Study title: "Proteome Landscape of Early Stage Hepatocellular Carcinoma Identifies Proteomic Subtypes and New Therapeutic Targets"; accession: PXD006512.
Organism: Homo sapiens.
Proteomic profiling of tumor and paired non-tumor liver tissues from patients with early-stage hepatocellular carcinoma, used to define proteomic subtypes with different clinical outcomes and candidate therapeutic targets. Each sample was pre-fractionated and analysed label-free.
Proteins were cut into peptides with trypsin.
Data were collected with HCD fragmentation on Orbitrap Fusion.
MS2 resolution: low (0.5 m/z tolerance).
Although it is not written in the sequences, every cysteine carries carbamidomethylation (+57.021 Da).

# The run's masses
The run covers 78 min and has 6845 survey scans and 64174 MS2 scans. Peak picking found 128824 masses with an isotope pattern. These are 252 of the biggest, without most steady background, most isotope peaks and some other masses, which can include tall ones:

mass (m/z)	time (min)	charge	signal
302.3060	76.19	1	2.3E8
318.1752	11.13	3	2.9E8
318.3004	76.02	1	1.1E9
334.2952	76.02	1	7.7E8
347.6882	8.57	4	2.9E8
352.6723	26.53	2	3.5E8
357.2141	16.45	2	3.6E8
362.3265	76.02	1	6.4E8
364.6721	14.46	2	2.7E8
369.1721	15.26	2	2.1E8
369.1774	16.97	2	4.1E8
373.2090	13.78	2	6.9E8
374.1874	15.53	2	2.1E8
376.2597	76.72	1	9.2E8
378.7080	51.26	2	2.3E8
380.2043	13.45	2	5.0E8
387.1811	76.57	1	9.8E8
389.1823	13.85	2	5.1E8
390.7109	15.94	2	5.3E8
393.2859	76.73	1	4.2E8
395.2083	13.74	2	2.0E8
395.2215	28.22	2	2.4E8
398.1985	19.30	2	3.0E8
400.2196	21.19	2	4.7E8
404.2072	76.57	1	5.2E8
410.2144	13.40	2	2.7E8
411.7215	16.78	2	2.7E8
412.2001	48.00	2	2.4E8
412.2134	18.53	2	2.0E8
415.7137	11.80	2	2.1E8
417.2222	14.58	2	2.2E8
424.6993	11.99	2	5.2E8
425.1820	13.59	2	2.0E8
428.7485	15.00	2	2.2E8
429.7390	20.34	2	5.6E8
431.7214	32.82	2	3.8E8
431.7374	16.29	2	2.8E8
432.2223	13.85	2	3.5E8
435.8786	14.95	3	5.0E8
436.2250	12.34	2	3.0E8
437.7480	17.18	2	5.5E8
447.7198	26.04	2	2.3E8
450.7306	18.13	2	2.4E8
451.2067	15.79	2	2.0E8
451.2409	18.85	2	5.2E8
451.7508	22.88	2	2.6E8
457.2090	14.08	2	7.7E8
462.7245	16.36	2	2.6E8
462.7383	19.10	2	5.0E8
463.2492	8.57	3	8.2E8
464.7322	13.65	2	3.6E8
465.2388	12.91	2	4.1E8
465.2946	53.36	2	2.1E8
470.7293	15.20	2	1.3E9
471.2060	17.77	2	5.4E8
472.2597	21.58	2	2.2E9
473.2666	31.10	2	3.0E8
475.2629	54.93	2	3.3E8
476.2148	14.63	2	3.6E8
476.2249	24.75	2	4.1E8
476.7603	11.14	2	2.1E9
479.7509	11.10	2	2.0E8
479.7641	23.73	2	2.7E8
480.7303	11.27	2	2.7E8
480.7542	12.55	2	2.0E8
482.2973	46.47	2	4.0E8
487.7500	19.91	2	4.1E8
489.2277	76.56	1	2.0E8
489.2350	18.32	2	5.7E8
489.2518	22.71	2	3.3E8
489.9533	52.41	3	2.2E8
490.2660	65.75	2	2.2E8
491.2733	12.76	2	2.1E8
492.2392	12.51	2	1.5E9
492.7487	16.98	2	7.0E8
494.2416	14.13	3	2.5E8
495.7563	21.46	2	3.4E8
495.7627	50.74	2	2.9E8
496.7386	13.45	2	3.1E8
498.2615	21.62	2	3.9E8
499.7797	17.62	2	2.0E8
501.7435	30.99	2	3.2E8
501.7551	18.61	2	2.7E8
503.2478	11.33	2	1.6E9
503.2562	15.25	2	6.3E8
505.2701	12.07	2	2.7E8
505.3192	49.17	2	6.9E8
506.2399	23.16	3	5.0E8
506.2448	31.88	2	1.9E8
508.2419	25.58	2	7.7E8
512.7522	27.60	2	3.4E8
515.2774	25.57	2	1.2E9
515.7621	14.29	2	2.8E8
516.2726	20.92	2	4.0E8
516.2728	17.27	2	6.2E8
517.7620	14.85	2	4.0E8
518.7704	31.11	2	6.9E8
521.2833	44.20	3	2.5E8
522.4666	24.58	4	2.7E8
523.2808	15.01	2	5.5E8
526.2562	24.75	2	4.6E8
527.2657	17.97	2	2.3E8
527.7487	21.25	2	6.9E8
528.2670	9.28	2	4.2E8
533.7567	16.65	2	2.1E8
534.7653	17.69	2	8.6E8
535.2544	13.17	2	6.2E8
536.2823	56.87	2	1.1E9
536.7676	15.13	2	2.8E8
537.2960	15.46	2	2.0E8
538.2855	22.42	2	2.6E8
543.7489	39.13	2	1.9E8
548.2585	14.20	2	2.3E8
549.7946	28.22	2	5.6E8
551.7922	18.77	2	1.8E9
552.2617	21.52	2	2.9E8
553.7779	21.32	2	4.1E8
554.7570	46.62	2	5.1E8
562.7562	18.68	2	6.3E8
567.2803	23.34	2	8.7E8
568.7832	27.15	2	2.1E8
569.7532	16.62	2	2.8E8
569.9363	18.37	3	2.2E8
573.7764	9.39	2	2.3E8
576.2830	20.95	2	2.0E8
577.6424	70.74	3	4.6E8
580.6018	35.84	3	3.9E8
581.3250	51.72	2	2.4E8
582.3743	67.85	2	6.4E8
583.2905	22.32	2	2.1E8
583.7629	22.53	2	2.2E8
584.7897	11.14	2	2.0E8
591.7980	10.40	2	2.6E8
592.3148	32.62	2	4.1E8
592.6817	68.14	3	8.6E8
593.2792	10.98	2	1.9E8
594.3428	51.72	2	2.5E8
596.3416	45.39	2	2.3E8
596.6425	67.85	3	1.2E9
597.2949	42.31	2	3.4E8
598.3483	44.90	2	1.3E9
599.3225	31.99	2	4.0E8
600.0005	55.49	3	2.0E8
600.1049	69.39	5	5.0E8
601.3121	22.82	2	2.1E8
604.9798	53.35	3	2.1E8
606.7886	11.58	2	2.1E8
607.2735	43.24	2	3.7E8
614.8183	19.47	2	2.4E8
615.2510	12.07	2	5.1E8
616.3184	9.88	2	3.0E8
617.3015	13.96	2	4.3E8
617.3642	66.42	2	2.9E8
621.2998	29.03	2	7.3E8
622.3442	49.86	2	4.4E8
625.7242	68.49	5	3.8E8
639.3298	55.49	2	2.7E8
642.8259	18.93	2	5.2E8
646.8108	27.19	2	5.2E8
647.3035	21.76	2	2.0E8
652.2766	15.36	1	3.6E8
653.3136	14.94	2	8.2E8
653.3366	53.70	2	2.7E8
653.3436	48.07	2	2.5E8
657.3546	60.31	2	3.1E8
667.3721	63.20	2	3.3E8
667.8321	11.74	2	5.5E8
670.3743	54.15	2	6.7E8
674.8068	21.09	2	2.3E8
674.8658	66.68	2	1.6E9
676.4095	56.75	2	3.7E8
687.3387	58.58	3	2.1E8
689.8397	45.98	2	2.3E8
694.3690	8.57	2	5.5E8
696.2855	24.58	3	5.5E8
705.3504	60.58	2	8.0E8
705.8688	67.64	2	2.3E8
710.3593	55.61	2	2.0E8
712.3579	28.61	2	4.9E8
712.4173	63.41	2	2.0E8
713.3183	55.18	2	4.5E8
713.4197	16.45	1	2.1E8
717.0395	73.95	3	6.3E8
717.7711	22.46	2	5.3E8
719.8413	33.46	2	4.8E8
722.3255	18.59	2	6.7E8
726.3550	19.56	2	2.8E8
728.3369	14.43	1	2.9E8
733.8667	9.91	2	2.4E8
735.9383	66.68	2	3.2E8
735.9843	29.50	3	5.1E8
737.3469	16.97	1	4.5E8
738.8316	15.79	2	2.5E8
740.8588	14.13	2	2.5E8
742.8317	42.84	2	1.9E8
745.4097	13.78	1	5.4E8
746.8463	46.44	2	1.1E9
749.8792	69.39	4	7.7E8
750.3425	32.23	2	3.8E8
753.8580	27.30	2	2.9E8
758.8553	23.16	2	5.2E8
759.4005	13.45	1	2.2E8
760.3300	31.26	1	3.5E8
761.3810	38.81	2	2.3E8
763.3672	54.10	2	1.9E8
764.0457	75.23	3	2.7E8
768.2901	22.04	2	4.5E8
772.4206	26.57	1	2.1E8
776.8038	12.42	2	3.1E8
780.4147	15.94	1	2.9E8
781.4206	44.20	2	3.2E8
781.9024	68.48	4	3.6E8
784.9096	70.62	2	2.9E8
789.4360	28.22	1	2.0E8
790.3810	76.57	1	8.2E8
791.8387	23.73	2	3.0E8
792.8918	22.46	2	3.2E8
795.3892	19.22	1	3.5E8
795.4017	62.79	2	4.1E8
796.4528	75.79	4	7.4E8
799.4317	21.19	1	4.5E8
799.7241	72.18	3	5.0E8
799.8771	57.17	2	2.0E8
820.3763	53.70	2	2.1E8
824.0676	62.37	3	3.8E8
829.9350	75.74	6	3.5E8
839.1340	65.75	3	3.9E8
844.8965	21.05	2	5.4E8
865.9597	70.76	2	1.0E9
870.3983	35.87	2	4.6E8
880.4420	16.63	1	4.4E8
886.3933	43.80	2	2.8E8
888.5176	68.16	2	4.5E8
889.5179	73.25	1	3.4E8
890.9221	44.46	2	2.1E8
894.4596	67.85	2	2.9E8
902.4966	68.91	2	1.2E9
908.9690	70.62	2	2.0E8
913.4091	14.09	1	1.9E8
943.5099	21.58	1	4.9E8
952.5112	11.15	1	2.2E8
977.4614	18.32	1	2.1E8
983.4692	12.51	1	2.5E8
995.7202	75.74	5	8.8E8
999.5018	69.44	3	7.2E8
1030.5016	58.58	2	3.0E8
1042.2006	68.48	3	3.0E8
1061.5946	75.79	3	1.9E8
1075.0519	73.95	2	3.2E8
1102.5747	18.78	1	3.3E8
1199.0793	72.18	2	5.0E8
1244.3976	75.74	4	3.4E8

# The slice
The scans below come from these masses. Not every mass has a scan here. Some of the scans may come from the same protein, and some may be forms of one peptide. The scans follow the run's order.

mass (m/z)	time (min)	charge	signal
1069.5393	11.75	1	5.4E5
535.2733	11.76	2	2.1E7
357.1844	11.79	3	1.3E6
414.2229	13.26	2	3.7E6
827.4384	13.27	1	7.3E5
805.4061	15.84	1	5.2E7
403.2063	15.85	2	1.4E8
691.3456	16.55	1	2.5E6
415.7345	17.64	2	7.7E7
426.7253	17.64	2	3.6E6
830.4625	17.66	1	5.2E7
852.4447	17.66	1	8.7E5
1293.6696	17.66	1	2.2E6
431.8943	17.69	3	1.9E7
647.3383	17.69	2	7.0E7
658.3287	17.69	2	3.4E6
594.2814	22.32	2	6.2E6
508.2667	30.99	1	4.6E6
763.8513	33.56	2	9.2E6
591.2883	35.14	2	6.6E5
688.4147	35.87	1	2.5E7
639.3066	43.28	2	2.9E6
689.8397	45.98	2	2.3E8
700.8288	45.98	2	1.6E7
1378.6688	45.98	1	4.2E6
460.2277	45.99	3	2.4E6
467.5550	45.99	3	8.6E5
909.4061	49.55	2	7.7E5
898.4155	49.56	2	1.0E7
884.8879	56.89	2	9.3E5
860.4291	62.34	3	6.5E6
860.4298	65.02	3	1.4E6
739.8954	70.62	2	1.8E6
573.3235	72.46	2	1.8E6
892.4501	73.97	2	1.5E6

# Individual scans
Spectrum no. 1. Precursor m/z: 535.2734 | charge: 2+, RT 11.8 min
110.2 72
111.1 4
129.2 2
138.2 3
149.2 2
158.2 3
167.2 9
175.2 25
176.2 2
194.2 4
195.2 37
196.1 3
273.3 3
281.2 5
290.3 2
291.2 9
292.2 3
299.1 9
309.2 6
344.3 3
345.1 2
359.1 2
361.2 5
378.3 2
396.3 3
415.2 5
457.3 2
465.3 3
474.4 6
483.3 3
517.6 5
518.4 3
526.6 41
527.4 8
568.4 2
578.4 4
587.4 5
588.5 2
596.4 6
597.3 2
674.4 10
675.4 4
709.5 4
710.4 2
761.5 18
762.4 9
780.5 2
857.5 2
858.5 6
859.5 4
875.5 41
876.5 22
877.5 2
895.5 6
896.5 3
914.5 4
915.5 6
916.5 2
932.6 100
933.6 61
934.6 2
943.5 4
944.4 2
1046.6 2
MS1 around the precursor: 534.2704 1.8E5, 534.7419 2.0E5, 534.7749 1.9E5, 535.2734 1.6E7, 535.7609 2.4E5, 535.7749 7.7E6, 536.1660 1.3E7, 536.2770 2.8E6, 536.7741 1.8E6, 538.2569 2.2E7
Best match: HGNSSIIADR
Assignment confidence: 0.99
Source protein: C-1-tetrahydrofolate synthase, cytoplasmic (MTHFD1, P11586)
Peak identities: y9 = 932.6, y9 M+1 = 933.6, parent-H2O^2 = 526.6, y8 = 875.5, b2 = 195.2, y1 = 175.2, y8 M+1 = 876.5, y7 = 761.5, y6 = 674.4, b3-H2O = 291.2, b6^2 = 299.1, a2 = 167.2, y8-NH3 = 858.5, b6 = 596.4, y9-NH3 = 915.5, y4 = 474.4, b3 = 309.2, b9 = 895.5, y3 = 361.2, a3 = 281.2, y5 = 587.4, y9-H2O = 914.5, b7 = 709.5, b6-H2O = 578.4, y8-NH3 M+1 = 859.5, y6 M+1 = 675.4, y3-NH3 = 344.3, b9 M+1 = 896.5, b4 = 396.3, b5-H2O = 465.3, y1-NH3 = 158.2, b5 = 483.3, y9-NH3 M+1 = 916.5, b7 M+1 = 710.4, b4-H2O = 378.3, b6 M+1 = 597.3, y4-NH3 = 457.3, y2 = 290.3, y5 M+1 = 588.5, b8 = 780.5, y8-H2O = 857.5

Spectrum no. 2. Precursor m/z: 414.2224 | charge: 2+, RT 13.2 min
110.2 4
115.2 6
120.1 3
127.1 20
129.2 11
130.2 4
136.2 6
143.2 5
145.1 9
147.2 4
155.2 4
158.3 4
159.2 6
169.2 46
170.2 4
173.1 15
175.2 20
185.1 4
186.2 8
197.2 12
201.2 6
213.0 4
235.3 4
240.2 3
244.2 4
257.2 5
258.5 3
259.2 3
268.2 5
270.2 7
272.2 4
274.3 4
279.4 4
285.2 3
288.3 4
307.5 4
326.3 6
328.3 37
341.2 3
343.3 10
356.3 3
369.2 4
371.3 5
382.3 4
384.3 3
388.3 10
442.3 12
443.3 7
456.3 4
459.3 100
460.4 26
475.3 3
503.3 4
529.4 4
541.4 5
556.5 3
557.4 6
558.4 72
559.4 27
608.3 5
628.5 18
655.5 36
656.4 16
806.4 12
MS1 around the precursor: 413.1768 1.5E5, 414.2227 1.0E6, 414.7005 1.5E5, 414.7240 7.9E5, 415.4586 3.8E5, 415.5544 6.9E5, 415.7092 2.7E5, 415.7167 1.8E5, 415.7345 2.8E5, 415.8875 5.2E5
Best match: GDPVANVR
Assignment confidence: 0.99
Source protein: Serine/threonine-protein phosphatase 2A 65 kDa regulatory subunit A alpha isoform (PPP2R1A, P30153)
Peak identities: y4 = 459.3, y5 = 558.4, y6^2 = 328.3, y6 = 655.5, y5 M+1 = 559.4, y4 M+1 = 460.4, y1 = 175.2, y6 M+1 = 656.4, b2 = 173.1, y4-NH3 = 442.3, y3 = 388.3, a2 = 145.1, b3 = 270.2, y2-NH3 = 257.2, y5-NH3 = 541.4, y3-NH3 = 371.3, y2 = 274.3, b2-H2O = 155.2, b4 = 369.2, a4 = 341.2

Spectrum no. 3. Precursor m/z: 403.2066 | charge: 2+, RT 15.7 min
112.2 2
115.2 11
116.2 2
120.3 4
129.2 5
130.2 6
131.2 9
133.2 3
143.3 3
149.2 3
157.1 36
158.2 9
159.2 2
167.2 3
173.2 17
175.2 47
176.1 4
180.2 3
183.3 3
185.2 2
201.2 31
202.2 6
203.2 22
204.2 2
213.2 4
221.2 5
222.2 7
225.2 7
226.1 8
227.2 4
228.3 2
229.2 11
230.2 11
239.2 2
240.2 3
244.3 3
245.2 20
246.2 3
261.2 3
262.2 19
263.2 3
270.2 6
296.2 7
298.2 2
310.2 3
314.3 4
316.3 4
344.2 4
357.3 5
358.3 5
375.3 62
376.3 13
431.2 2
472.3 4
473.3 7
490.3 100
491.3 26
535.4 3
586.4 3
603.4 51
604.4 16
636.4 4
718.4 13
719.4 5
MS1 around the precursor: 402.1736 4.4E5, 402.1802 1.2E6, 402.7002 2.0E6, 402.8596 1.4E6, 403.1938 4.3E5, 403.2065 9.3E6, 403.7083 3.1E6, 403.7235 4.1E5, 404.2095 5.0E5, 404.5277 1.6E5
Best match: SDIDISR
Assignment confidence: 0.95
Source protein: C-1-tetrahydrofolate synthase, cytoplasmic (MTHFD1, P11586) (or a close relative)
Peak identities: y4 = 490.3, y3 = 375.3, y5 = 603.4, y1 or a2 = 175.2, y1-H2O = 157.1, y4 M+1 = 491.3, b2 = 203.2, y2-NH3 = 245.2, y2 = 262.2, y5 M+1 = 604.4, y6 = 718.4, y3 M+1 = 376.3, y4-NH3 = 473.3, y6 M+1 = 719.4, y3-NH3 = 358.3, y3-H2O = 357.3, y4-H2O = 472.3, y2-H2O = 244.3, y5-NH3 = 586.4, b2-H2O = 185.2, b3-H2O = 298.2, b4 = 431.2

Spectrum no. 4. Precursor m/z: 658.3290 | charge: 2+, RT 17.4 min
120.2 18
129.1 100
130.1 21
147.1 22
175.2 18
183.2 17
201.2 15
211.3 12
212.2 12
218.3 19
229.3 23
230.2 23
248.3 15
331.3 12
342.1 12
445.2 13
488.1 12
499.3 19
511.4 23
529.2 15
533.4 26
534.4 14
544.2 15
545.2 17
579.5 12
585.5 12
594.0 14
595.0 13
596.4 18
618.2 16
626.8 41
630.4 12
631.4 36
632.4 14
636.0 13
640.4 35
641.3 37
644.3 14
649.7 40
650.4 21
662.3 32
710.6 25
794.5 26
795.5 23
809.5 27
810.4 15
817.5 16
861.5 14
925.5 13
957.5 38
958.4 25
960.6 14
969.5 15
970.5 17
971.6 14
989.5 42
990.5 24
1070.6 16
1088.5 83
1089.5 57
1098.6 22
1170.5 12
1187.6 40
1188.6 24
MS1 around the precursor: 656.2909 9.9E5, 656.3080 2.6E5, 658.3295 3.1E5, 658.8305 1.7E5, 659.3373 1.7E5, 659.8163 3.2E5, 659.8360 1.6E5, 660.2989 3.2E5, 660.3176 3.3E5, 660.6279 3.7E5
Best match: KVVGDVAYDEAK plus a sodium ion in place of a proton (+21.982 Da), site not determined
Assignment confidence: 0.90
Source protein: C-1-tetrahydrofolate synthase, cytoplasmic (MTHFD1, P11586)
Peak identities: y1-H2O = 129.1, y10 = 1088.5, y10 M+1 = 1089.5, y9 = 989.5, parent-H2O^2 = 649.7, y11 = 1187.6, y9 M+1 = 990.5, y11 M+1 = 1188.6, b10 = 1098.6, y1 = 147.1, b5 = 499.3, y2 = 218.3, a10 or y10-H2O = 1070.6, y7 = 817.5, b9 = 969.5, y11-NH3 = 1170.5, b11^2 or y11-H2O^2 = 585.5

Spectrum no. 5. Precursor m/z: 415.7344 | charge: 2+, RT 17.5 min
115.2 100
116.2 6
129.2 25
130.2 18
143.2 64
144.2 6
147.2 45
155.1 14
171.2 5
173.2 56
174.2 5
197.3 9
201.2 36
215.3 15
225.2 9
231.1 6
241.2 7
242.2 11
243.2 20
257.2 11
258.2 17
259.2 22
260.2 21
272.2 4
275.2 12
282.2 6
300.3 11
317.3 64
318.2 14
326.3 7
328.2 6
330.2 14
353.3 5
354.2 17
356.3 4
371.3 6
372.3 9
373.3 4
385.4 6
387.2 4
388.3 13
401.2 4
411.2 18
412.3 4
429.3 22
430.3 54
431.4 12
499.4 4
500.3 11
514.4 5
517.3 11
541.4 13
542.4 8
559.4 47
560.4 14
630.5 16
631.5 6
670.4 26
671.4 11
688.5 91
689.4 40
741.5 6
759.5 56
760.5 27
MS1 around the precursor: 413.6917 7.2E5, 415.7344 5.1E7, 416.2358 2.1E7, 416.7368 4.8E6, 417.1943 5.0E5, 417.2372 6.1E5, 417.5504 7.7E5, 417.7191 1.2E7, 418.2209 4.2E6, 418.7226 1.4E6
Best match: AAEEIGIK
Assignment confidence: 0.99
Source protein: C-1-tetrahydrofolate synthase, cytoplasmic (MTHFD1, P11586)
Peak identities: a2 = 115.2, y6 = 688.5, b2 = 143.2, y3 = 317.3, y7 = 759.5, y4 = 430.3, y5 = 559.4, y1 = 147.2, y6 M+1 = 689.4, y7 M+1 = 760.5, y6-H2O = 670.4, y1-H2O = 129.2, y2 = 260.2, y2-NH3 = 243.2, y5 M+1 = 560.4, y5-H2O = 541.4, y4 M+1 = 431.4, y2-H2O = 242.2, y3-NH3 = 300.3, y7-H2O = 741.5, b5 = 514.4, b3 = 272.2, b4 = 401.2

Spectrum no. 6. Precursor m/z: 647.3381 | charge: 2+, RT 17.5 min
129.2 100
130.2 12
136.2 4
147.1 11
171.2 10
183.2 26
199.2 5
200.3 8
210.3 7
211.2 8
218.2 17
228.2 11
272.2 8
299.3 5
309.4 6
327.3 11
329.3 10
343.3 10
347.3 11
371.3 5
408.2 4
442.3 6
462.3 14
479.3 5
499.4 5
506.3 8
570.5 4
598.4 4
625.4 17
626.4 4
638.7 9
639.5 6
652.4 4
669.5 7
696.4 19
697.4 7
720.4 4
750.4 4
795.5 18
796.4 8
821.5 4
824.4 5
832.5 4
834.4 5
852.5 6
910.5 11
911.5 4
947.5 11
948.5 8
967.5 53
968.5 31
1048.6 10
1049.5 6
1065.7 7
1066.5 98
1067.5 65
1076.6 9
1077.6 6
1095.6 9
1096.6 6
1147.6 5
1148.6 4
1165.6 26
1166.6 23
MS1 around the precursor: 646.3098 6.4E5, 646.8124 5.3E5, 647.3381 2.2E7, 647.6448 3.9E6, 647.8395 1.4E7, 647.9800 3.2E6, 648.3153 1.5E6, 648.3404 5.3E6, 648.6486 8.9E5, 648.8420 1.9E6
Against scan 4, the neutral mass is about 21.98 Da lighter. Recurring here: that scan's b5, y1 and y2. Shifted by that mass: that scan's b9 to 947.5, b10 to 1076.6, y7 to 795.5, y9 to 967.5, y10 to 1066.5.
Best match: KVVGDVAYDEAK
Assignment confidence: 0.99
Source protein: C-1-tetrahydrofolate synthase, cytoplasmic (MTHFD1, P11586)
Peak identities: y1-H2O = 129.2, y10 = 1066.5, y10 M+1 = 1067.5, y9 = 967.5, y9 M+1 = 968.5, y11 = 1165.6, y11 M+1 = 1166.6, y6 = 696.4, y7 = 795.5, y5 = 625.4, y2 = 218.2, y4 = 462.3, y1 = 147.1, y8 = 910.5, b9 = 947.5, y3 = 347.3, b2 = 228.2, b3 = 327.3, y3-H2O = 329.3, y10-H2O or a10 = 1048.6, parent-H2O^2 = 638.7, b10 = 1076.6, y7 M+1 = 796.4, b9 M+1 = 948.5, a2 or y2-H2O = 200.3, b2-NH3 = 211.2, b2-H2O = 210.3, y6 M+1 = 697.4, b7 = 669.5, b3-H2O = 309.4, b10 M+1 = 1077.6, b5 = 499.4, a3 = 299.3, y8 M+1 = 911.5, y5 M+1 = 626.4, b7-NH3 = 652.4, a6 = 570.5, b6 = 598.4, imm(Y) = 136.2, b8 = 832.5

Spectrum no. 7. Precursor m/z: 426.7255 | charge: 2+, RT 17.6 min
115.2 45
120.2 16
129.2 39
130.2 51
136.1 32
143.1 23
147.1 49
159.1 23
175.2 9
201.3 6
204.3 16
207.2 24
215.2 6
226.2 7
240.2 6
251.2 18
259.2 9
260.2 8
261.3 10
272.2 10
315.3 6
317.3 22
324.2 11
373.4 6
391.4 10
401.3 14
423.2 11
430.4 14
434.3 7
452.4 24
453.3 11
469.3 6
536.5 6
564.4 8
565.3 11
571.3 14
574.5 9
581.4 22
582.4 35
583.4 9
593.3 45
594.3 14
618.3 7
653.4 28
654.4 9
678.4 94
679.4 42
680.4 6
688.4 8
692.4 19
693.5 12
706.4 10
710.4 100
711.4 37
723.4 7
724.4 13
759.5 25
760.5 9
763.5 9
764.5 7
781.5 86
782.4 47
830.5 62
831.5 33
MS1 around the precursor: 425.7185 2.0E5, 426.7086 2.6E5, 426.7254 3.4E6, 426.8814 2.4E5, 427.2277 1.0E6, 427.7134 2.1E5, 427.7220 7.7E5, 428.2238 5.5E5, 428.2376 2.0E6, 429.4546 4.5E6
Relative to scan 5, the neutral mass is about 21.98 Da heavier. The peaks in common include scan 5's b2, b3, y1, y2, y3 and y4. Moved by the same mass: scan 5's b4 to 423.2, y5 to 581.4, y6 to 710.4, y7 to 781.5.
Best match: AAEEIGIK with a sodium ion in place of a proton (+21.982 Da) (unlocalised)
Assignment confidence: 0.90
Source protein: C-1-tetrahydrofolate synthase, cytoplasmic (MTHFD1, P11586)
Peak identities: y6 = 710.4, y7 = 781.5, y1 = 147.1, y7 M+1 = 782.4, a2 = 115.2, b6 = 593.3, y1-H2O = 129.2, y6 M+1 = 711.4, b2 = 143.1, y5 = 581.4, y3 = 317.3, y6-H2O = 692.4, y4 = 430.4, b6 M+1 = 594.3, a6 = 565.3, b4 = 423.2, b7 = 706.4, y7^2 = 391.4, b3 = 272.2, y5-NH3 = 564.4, y2 = 260.2, b7-H2O = 688.4

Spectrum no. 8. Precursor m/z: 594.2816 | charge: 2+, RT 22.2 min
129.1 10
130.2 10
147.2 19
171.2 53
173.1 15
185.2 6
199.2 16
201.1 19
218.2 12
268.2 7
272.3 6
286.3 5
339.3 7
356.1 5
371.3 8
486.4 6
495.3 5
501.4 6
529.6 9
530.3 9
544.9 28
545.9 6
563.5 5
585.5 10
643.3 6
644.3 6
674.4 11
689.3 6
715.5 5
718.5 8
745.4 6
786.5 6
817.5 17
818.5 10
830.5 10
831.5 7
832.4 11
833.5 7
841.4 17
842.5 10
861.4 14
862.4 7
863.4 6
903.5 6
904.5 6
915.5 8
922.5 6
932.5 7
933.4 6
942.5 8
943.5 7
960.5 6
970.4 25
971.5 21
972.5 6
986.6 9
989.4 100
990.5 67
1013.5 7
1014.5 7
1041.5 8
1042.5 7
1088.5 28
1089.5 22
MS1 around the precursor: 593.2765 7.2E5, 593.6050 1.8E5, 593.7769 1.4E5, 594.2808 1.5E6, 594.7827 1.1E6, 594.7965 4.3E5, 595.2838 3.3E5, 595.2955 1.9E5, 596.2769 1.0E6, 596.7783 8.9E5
Compared with scan 4, this peptide measures about 128.09 Da lighter. The peaks in common include scan 4's y1, y2, y7, y9 and y10. Moved by the same mass: that scan's b5 to 371.3 (b4 here), b9 to 841.4 (b8 here), b10 to 970.4 (b9 here).
Best match: VVGDVAYDEAK and a sodium ion in place of a proton (+21.982 Da), position not fixed by the fragments
Assignment confidence: 0.90
Source protein: C-1-tetrahydrofolate synthase, cytoplasmic (MTHFD1, P11586)
Peak identities: y9 = 989.4, y9 M+1 = 990.5, a2 = 171.2, y10^2 = 544.9, y10 = 1088.5, b9 = 970.4, y10 M+1 = 1089.5, y2-NH3 = 201.1, y1 = 147.2, b8 = 841.4, y7 = 817.5, b2 = 199.2, y2 = 218.2, parent-H2O^2 = 585.5, y7 M+1 = 818.5, y1-H2O = 129.1, b8 M+1 = 842.5, y6 = 718.5, b4 = 371.3, b10 = 1041.5, y8-NH3 = 915.5, a9 = 942.5, a10 = 1013.5, y8 = 932.5, b10 M+1 = 1042.5, y9^2 = 495.3

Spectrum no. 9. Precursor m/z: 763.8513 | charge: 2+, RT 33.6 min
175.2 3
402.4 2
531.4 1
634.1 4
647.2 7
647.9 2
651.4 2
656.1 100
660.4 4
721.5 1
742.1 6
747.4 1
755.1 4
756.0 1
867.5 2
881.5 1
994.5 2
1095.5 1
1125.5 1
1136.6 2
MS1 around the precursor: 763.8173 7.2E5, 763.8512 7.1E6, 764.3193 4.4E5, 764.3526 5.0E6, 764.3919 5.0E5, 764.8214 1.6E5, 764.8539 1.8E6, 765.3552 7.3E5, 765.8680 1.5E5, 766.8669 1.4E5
Best match: TDPTTLTDEEINR + a sodium ion in place of a proton (+21.982 Da) (site open)
Assignment confidence: 0.40
Source protein: C-1-tetrahydrofolate synthase, cytoplasmic (MTHFD1, P11586), if the peptide is right
Peak identities: y5 = 660.4, parent-H2O^2 = 755.1, y1 = 175.2, b8 = 867.5, b6 = 651.4, y3 = 402.4, y4 = 531.4, b10 = 1125.5

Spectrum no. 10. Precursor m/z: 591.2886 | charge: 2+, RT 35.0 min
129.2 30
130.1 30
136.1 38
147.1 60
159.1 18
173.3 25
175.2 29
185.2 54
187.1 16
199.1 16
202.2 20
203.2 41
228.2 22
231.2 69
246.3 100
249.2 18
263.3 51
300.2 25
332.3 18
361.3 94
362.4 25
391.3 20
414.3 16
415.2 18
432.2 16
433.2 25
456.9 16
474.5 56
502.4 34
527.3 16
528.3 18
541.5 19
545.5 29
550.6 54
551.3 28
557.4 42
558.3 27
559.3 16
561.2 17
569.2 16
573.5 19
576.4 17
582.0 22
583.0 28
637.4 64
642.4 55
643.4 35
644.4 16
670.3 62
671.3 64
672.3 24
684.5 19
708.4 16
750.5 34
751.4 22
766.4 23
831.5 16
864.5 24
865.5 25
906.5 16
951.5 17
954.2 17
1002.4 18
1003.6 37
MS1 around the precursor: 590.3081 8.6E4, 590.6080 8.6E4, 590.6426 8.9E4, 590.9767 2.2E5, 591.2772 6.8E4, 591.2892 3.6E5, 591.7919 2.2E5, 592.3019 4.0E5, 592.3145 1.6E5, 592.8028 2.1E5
Best match: DDSNLYIN(deam)VK
Assignment confidence: 0.99
Source protein: C-1-tetrahydrofolate synthase, cytoplasmic (MTHFD1, P11586)
Peak identities: y2 = 246.3, y3 = 361.3, b2 = 231.2, y5 = 637.4, y1 = 147.1, y4 = 474.5, a2 = 203.2, imm(Y) = 136.1, y6 = 750.5, y1-H2O = 129.2, y3 M+1 = 362.4, b3-H2O = 300.2, y7 = 864.5, y2-H2O = 228.2, b4-NH3 = 415.2, b5-NH3 = 528.3, y8 = 951.5, b5-H2O = 527.3, b6 = 708.4, b4 = 432.2, b4-H2O = 414.3

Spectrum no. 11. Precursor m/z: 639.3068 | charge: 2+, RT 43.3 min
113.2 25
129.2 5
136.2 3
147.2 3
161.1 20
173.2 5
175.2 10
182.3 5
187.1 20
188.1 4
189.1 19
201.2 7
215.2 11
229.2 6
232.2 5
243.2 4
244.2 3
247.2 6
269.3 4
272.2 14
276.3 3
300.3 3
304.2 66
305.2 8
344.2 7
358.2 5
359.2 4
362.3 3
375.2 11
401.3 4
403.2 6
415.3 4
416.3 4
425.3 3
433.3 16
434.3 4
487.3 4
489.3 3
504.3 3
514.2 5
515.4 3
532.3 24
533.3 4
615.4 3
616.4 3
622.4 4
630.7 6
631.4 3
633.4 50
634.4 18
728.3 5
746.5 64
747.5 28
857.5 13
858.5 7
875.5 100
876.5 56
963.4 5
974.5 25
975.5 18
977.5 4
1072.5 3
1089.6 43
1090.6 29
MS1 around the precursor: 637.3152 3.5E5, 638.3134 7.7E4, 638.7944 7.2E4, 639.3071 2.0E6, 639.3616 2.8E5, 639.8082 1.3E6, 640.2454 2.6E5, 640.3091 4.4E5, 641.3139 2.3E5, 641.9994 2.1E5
Best match: M(ox)VELEQEVER
Assignment confidence: 0.55
Other contenders: DALTDLTGDAER isolated at M+1 (0.15)
Source protein: Isoform 2 of 2-oxoglutarate and iron-dependent oxygenase domain-containing protein 2 (OGFOD2, Q6N063-2), if the peptide is right
Peak identities (top candidate): b7 = 875.5, y2 = 304.2, b6 = 746.5, b7 M+1 = 876.5, b6 M+1 = 747.5, b8 = 974.5, y4 = 532.3, b8 M+1 = 975.5, b7-H2O = 857.5, y1 = 175.2, b2-H2O = 229.2, y3 = 403.2, b2 = 247.2, b6-H2O = 728.3, y4-H2O = 514.2, b3-H2O = 358.2, y4 M+1 = 533.3, b4 = 489.3

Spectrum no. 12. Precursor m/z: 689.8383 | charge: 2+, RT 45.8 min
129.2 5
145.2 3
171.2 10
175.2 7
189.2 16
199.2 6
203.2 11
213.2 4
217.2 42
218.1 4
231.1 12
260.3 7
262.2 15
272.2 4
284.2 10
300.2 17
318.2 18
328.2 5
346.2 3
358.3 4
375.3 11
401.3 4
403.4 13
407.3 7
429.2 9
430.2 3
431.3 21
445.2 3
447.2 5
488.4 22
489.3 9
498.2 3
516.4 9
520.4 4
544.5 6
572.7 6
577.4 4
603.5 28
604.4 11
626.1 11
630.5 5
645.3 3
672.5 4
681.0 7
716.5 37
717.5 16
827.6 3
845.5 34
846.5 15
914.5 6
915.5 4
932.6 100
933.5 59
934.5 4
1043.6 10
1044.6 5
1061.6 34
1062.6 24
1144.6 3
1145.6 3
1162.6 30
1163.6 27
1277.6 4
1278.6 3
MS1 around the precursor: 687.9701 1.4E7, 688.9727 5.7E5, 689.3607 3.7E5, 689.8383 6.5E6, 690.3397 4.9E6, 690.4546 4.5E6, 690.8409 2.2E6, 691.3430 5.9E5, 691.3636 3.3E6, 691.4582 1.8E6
Best match: TDTESELDLISR
Assignment confidence: 0.99
Source protein: C-1-tetrahydrofolate synthase, cytoplasmic (MTHFD1, P11586)
Peak identities: y8 = 932.6, y8 M+1 = 933.5, b2 = 217.2, y6 = 716.5, y9 = 1061.6, y7 = 845.5, y10 = 1162.6, y5 = 603.5, y10 M+1 = 1163.6, y9 M+1 = 1062.6, y4 = 488.4, b3 = 318.2, b3-H2O = 300.2, y6 M+1 = 717.5, a2 = 189.2, y2 = 262.2, y7 M+1 = 846.5, y5 M+1 = 604.4, y3 = 375.3, y9-H2O = 1043.6, b4-H2O = 429.2, b5-H2O = 516.4, y4 M+1 = 489.3, parent-H2O^2 = 681.0, y1 = 175.2, y8-H2O = 914.5, b2-H2O = 199.2, b4 = 447.2, y11 = 1277.6, y3-NH3 = 358.3, b6-H2O = 645.3, y11 M+1 = 1278.6, y7-H2O = 827.6, y10-H2O = 1144.6

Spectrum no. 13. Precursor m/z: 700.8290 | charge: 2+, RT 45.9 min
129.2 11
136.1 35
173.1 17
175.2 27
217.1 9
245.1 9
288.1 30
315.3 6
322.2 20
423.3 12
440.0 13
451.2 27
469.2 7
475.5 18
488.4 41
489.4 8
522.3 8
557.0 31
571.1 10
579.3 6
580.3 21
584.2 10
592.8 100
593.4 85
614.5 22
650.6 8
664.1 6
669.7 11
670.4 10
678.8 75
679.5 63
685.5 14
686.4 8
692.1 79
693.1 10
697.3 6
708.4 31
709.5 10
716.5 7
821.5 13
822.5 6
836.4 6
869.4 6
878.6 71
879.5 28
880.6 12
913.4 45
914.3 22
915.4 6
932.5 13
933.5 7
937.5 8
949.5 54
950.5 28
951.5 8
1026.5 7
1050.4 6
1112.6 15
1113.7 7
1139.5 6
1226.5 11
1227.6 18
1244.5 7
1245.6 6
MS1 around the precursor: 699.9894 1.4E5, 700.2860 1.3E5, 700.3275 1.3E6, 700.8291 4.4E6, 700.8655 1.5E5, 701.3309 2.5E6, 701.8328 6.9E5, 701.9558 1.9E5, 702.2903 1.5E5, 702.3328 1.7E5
Compared with scan 12, the neutral mass is about 21.98 Da heavier. Shared peaks include scan 12's b2, y1, y4, y6 and y8. Moved by the same mass: that scan's b4 to 469.2.
Best match: TDTESELDLISR and a sodium ion in place of a proton (+21.982 Da), position not fixed by the fragments
Assignment confidence: 0.90
Source protein: C-1-tetrahydrofolate synthase, cytoplasmic (MTHFD1, P11586)
Peak identities: y10^2 = 592.8, parent-H2O^2 = 692.1, b8 = 913.4, y4 = 488.4, y1 = 175.2, b4-H2O = 451.2, b8 M+1 = 914.3, y8 = 932.5, y7^2 = 423.3, b11 = 1226.5, b2 = 217.1, y2-NH3 = 245.1, y4 M+1 = 489.4, y11^2 = 650.6, y8 M+1 = 933.5, y6 = 716.5, b9 = 1026.5, b4 = 469.2, b10 = 1139.5

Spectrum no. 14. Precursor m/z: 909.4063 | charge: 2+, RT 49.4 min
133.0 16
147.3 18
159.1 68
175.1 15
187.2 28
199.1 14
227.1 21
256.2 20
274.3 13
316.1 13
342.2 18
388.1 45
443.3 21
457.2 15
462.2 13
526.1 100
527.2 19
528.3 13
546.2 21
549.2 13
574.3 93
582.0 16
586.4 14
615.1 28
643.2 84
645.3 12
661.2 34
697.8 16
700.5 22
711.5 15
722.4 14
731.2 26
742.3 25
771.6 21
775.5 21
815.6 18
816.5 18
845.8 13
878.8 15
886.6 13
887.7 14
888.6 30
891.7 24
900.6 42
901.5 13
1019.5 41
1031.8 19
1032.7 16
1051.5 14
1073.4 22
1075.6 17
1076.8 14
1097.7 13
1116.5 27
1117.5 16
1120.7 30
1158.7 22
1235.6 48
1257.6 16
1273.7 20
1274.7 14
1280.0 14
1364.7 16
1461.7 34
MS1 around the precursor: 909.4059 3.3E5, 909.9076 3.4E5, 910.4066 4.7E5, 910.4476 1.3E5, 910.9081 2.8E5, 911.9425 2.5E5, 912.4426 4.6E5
Best match: SVGDGETVEFDVVEGEK and a sodium ion in place of a proton (+21.982 Da), position not fixed by the fragments
Assignment confidence: 0.90
Source protein: Y-box-binding protein 1 (YBX1, P67809) (or a close relative)
Peak identities: a2 = 159.1, parent-H2O^2 = 900.6, b2 = 187.2, y9 = 1073.4, b11 = 1158.7, y7 = 775.5, y11 = 1273.7, y1 = 147.3, b12 = 1257.6, y11 M+1 = 1274.7, y4 = 462.2

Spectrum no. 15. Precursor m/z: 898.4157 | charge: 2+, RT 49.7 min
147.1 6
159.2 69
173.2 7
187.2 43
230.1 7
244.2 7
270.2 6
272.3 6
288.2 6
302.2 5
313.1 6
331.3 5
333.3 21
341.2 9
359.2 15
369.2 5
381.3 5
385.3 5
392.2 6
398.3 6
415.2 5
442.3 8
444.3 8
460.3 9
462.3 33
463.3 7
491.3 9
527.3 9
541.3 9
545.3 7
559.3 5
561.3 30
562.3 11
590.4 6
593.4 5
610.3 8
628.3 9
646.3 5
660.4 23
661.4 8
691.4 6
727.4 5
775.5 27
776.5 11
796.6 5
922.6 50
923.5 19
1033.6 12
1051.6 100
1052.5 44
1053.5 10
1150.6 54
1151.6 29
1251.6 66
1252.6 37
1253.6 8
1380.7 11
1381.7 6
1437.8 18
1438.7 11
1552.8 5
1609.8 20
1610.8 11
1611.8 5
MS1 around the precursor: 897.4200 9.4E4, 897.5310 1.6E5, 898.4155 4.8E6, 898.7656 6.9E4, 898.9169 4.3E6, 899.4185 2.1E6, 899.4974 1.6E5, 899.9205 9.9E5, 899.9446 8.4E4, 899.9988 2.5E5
Relative to scan 14, the neutral mass is about 21.98 Da lighter. Recurring here: that scan's b2, y1, y4 and y7. Moved by the same mass: scan 14's y9 to 1051.6, y11 to 1251.6.
Best match: SVGDGETVEFDVVEGEK
Assignment confidence: 0.99
Source protein: Y-box-binding protein 1 (YBX1, P67809) (or a close relative)
Peak identities: y9 = 1051.6, a2 = 159.2, y11 = 1251.6, y10 = 1150.6, y8 = 922.6, y9 M+1 = 1052.5, b2 = 187.2, y11 M+1 = 1252.6, y4 = 462.3, y5 = 561.3, y10 M+1 = 1151.6, y7 = 775.5, y6 = 660.4, y3 = 333.3, y15 = 1609.8, y8 M+1 = 923.5, y13 = 1437.8, b4 = 359.2, y9-H2O = 1033.6, y13 M+1 = 1438.7, y5 M+1 = 562.3, y7 M+1 = 776.5, y15 M+1 = 1610.8, y12 = 1380.7, b4-H2O = 341.2, b6-H2O = 527.3, b7-H2O = 628.3, y4-H2O = 444.3, y6 M+1 = 661.4, y4 M+1 = 463.3, b6 = 545.3, b3 = 244.2, y12 M+1 = 1381.7, b5-H2O = 398.3, y1 = 147.1, b7 = 646.3, a4 = 331.3, y15-H2O^2 = 796.6, y14 = 1552.8, b8-H2O = 727.4

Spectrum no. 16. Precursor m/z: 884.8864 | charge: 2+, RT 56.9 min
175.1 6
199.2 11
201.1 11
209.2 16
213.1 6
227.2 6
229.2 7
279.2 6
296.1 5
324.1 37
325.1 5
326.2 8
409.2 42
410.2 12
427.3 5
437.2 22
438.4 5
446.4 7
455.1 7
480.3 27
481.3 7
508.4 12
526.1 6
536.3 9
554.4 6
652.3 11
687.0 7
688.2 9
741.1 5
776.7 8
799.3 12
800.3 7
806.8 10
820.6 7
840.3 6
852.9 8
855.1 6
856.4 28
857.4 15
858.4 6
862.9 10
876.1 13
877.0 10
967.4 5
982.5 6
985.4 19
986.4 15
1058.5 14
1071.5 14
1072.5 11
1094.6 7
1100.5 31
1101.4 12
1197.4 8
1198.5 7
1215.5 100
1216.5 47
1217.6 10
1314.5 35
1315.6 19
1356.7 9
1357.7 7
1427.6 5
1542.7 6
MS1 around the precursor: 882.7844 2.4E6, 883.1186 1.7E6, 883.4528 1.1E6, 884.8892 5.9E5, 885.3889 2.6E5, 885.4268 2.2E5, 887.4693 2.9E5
Best match: EPDLVDDEGFGDGFTR
Assignment confidence: 0.99
Source protein: Isoform 2 of 2-oxoglutarate and iron-dependent oxygenase domain-containing protein 2 (OGFOD2, Q6N063-2) (or a close relative)
Peak identities: y11 = 1215.5, y11 M+1 = 1216.5, b3-H2O = 324.1, y12 = 1314.5, y10 = 1100.5, y8 = 856.4, y4 = 480.3, b4-H2O = 437.2, y12 M+1 = 1315.6, y9 = 985.4, b2-H2O = 209.2, y8 M+1 = 857.4, parent-H2O^2 = 876.1, y10 M+1 = 1101.4, y7 = 799.3, a2 = 199.2, y6 = 652.3, b5-H2O = 536.3, y11-H2O = 1197.4, b4 = 455.1, y4 M+1 = 481.3, y15^2 = 820.6, y7 M+1 = 800.3, b5 = 554.4, y14 = 1542.7, y1 = 175.1, a5 = 526.1, b2 = 227.2, y9-H2O = 967.4, y13 = 1427.6, a4 = 427.3

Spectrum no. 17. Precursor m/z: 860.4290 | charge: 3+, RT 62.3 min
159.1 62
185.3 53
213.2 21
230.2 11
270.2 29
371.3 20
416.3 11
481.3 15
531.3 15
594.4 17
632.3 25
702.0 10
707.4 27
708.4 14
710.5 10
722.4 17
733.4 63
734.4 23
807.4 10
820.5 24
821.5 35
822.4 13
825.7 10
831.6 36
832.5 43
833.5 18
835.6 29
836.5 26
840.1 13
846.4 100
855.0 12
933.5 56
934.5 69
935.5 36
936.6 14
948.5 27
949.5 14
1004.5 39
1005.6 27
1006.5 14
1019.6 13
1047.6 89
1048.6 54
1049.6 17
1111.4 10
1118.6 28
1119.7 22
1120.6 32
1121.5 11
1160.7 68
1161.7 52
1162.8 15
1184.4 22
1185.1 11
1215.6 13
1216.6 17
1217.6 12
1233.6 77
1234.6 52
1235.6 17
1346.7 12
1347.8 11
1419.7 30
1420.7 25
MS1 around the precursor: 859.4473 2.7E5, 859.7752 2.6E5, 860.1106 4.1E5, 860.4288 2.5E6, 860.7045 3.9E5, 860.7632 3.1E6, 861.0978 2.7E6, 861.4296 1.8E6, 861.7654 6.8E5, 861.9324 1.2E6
Best match: IVGAPMHDLLLWNN(deam)ATVTTCHSK
Assignment confidence: 0.50
Other contenders: IVGAPMHDLLLWN(deam)NATVTTCHSK (0.45)
Source protein: C-1-tetrahydrofolate synthase, cytoplasmic (MTHFD1, P11586)
Peak identities (top candidate): b10 = 1047.6, y11 or y22^2 = 1233.6, b9 = 934.5, b11 = 1160.7, y6 = 733.4, imm(W) = 159.1, y8 = 933.5, b10 M+1 = 1048.6, a2 = 185.3, b11 M+1 = 1161.7, y7 = 832.5, y9 = 1004.5, b9 M+1 = 935.5, b8 = 821.5, y12 = 1419.7, b3 = 270.2, y9 M+1 = 1005.6, y12 M+1 = 1420.7, y5 = 632.3, y6 M+1 = 734.4, y21^2 = 1184.4, b2 = 213.2, y3 = 371.3, y7 M+1 = 833.5, y11-NH3 = 1216.6, y4 = 531.3, y11-H2O = 1215.6, b8 M+1 = 822.4, a10 = 1019.6, b12 = 1346.7, y11-NH3 M+1 = 1217.6, b12 M+1 = 1347.8, y12^2 = 710.5

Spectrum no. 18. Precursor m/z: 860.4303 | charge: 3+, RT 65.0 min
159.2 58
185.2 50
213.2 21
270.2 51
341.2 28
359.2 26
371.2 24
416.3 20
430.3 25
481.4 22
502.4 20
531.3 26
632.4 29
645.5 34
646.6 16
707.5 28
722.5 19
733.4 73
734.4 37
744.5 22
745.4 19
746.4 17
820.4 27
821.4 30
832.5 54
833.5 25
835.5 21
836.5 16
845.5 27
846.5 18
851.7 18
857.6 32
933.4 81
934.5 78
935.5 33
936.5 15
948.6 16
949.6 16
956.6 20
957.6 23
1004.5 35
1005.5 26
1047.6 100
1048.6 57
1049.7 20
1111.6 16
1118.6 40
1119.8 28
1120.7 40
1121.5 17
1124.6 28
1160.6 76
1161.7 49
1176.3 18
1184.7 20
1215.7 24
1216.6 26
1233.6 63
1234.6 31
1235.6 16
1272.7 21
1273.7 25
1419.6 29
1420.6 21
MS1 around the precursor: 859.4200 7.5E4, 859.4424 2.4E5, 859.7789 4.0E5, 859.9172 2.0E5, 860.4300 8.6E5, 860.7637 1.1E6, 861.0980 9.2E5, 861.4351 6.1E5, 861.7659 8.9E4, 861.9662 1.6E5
Best match: IVGAPMHDLLLWN(deam)NATVTTCHSK
Assignment confidence: 0.70
Other contenders: IVGAPMHDLLLWNN(deam)ATVTTCHSK (0.25)
Source protein: C-1-tetrahydrofolate synthase, cytoplasmic (MTHFD1, P11586)
Peak identities (top candidate): b10 = 1047.6, y8 = 933.4, b11 = 1160.6, y6 = 733.4, y11 or y22^2 = 1233.6, imm(W) = 159.2, b10 M+1 = 1048.6, y7 = 832.5, b3 = 270.2, a2 = 185.2, b11 M+1 = 1161.7, y10 = 1118.6, y6 M+1 = 734.4, y9 = 1004.5, b8 = 821.4, y5 = 632.4, y12 = 1419.6, b4 = 341.2, y4 = 531.3, y9 M+1 = 1005.5, y7 M+1 = 833.5, y3 = 371.2, b2 = 213.2, y12 M+1 = 1420.6, b13-H2O^2 = 722.5

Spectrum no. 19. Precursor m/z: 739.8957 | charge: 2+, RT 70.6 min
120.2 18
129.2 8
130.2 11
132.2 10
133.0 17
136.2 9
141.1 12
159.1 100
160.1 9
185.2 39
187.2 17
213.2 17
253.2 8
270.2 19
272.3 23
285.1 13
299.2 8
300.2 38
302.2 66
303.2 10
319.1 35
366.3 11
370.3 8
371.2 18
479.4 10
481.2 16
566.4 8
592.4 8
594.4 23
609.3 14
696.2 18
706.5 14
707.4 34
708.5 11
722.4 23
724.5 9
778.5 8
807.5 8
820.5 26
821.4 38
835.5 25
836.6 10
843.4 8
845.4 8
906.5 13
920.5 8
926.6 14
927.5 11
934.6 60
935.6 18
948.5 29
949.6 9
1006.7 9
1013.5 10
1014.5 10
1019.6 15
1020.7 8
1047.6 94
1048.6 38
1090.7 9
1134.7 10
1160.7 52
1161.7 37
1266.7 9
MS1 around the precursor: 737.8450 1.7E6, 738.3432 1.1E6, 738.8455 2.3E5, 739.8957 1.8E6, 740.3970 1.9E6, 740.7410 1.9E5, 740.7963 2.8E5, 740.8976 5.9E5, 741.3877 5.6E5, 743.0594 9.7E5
Best match: IVGAPMHDLLLWN
Assignment confidence: 0.99
Source protein: C-1-tetrahydrofolate synthase, cytoplasmic (MTHFD1, P11586)
Peak identities: imm(W) = 159.1, b10 = 1047.6, y2-NH3 = 302.2, b9 = 934.6, b11 = 1160.7, a2 = 185.2, b10 M+1 = 1048.6, b8 = 821.4, b11 M+1 = 1161.7, y2 = 319.1, b3 = 270.2, b9 M+1 = 935.6, b2 = 213.2, y1 = 133.0, a10 = 1019.6, b7 = 706.5, a9 = 906.5, y11 = 1266.7, b3-NH3 = 253.2

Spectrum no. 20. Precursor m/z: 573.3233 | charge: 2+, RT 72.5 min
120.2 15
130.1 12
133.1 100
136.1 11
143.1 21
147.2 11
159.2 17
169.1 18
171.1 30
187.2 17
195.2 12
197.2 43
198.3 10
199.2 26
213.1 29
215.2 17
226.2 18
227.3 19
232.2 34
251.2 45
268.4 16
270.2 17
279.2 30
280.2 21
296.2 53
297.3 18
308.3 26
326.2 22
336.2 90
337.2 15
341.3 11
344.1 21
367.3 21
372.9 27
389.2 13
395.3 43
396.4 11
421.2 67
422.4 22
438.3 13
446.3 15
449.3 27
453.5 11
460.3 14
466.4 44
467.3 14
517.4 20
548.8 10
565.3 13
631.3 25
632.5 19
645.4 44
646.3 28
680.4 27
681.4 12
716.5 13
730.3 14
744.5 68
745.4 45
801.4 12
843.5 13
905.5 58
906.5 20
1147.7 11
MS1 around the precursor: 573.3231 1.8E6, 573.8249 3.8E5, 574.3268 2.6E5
Best match: MFGIPVVVAVN
Assignment confidence: 0.99
Source protein: C-1-tetrahydrofolate synthase, cytoplasmic (MTHFD1, P11586)
Peak identities: y1 = 133.1, b3 = 336.2, b7 = 744.5, a2 = 251.2, b6 = 645.4, y2 = 232.2, b2 = 279.2, b4 = 449.3, y7-NH3 = 680.4, a3 = 308.3, y2-NH3 = 215.2, imm(F) = 120.2, b8 = 843.5, a7 = 716.5, y7-NH3 M+1 = 681.4

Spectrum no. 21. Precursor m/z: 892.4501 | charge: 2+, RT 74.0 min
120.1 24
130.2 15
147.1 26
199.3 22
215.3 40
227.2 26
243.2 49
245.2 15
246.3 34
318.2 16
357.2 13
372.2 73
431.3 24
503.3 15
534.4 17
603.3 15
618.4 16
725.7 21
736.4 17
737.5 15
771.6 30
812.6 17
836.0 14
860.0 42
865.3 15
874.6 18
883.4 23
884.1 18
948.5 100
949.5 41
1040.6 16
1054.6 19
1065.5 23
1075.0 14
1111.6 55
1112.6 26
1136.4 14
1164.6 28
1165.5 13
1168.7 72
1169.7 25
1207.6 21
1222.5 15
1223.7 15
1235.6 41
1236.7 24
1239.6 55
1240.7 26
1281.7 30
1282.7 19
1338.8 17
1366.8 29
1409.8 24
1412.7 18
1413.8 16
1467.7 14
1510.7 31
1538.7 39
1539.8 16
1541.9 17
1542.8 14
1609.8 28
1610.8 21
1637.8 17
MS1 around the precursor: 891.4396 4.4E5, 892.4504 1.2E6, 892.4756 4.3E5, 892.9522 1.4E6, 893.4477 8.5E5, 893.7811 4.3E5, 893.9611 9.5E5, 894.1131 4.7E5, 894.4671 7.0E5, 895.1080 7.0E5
Best match: LEEMINELAVAMTAVK, carrying a sodium ion in place of a proton (+21.982 Da) at an undetermined site
Assignment confidence: 0.90
Source protein: Transmembrane emp24 domain-containing protein 2 (TMED2, Q15363)
Peak identities: b3 = 372.2, y11 = 1168.7, b2 = 243.2, b11 = 1235.6, a2 = 215.3, b14 = 1538.7, y2 = 246.3, y14^2 = 771.6, y12 = 1281.7, b12 = 1366.8, b10 = 1164.6, a15 = 1609.8, y1 = 147.1, y11 M+1 = 1169.7, b11 M+1 = 1236.7, parent-H2O^2 = 883.4, b9 = 1065.5, y12 M+1 = 1282.7, y10 = 1054.6, y13 = 1412.7, b15 = 1637.8, y14 = 1541.9, b14 M+1 = 1539.8, y13 M+1 = 1413.8, b4 = 503.3, y1-NH3 = 130.2, y6-NH3 = 603.3, b13 = 1467.7, y15^2 = 836.0, y14 M+1 = 1542.8, b10 M+1 = 1165.5

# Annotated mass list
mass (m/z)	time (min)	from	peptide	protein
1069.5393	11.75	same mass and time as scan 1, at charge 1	HGNSSIIADR	MTHFD1
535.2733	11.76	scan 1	HGNSSIIADR	MTHFD1
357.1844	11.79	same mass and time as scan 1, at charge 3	HGNSSIIADR	MTHFD1
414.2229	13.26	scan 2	GDPVANVR	PPP2R1A
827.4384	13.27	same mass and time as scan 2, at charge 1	GDPVANVR	PPP2R1A
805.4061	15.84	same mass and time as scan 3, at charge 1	SDIDISR	MTHFD1 (or a close relative)
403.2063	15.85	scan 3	SDIDISR	MTHFD1 (or a close relative)
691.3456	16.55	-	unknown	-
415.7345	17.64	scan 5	AAEEIGIK	MTHFD1
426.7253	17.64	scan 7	AAEEIGIK plus a sodium ion in place of a proton (+21.982 Da), site not determined	MTHFD1
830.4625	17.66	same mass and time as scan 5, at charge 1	AAEEIGIK	MTHFD1
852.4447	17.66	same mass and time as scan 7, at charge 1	AAEEIGIK with a sodium ion in place of a proton (+21.982 Da); the site is not settled	MTHFD1
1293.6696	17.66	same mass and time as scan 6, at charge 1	KVVGDVAYDEAK	MTHFD1
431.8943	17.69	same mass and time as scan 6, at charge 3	KVVGDVAYDEAK	MTHFD1
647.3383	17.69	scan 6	KVVGDVAYDEAK	MTHFD1
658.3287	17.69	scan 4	KVVGDVAYDEAK and a sodium ion in place of a proton (+21.982 Da), position not fixed by the fragments	MTHFD1
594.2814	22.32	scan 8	VVGDVAYDEAK plus a sodium ion in place of a proton (+21.982 Da), site not determined	MTHFD1
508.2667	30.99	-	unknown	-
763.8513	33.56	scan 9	TDPTTLTDEEINR, carrying a sodium ion in place of a proton (+21.982 Da) at an undetermined site (only a guess)	MTHFD1, if the peptide is right
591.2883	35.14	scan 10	DDSNLYIN(deam)VK	MTHFD1
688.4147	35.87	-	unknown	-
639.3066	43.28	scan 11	M(ox)VELEQEVER (uncertain)	OGFOD2, if the peptide is right
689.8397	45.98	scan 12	TDTESELDLISR	MTHFD1
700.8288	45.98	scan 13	TDTESELDLISR plus a sodium ion in place of a proton (+21.982 Da), site not determined	MTHFD1
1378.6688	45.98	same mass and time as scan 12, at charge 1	TDTESELDLISR	MTHFD1
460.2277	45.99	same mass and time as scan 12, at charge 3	TDTESELDLISR	MTHFD1
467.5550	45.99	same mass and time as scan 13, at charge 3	TDTESELDLISR with a sodium ion in place of a proton (+21.982 Da); the site is not settled	MTHFD1
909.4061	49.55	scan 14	SVGDGETVEFDVVEGEK with a sodium ion in place of a proton (+21.982 Da); the site is not settled	YBX1 (or a close relative)
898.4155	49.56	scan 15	SVGDGETVEFDVVEGEK	YBX1 (or a close relative)
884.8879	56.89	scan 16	EPDLVDDEGFGDGFTR	OGFOD2 (or a close relative)
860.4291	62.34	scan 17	IVGAPMHDLLLWNN(deam)ATVTTCHSK (site uncertain)	MTHFD1
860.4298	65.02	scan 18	IVGAPMHDLLLWN(deam)NATVTTCHSK (site uncertain)	MTHFD1
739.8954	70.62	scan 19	IVGAPMHDLLLWN	MTHFD1
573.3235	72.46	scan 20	MFGIPVVVAVN	MTHFD1
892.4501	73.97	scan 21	LEEMINELAVAMTAVK with a sodium ion in place of a proton (+21.982 Da); the site is not settled	TMED2

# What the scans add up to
- Scans 1, 3, 4, 5, 6, 7, 8, 10, 12, 13, 17, 18, 19 and 20: 10 peptides of C-1-tetrahydrofolate synthase, cytoplasmic (MTHFD1, P11586). These scans cover residues 47-56, 59-66, 176-198, 251-262, 318-324, 644-653, 747-757 and 761-772 of its 935 residues. 1 of the peptides could also come from a close relative. Scan 9 may belong here too.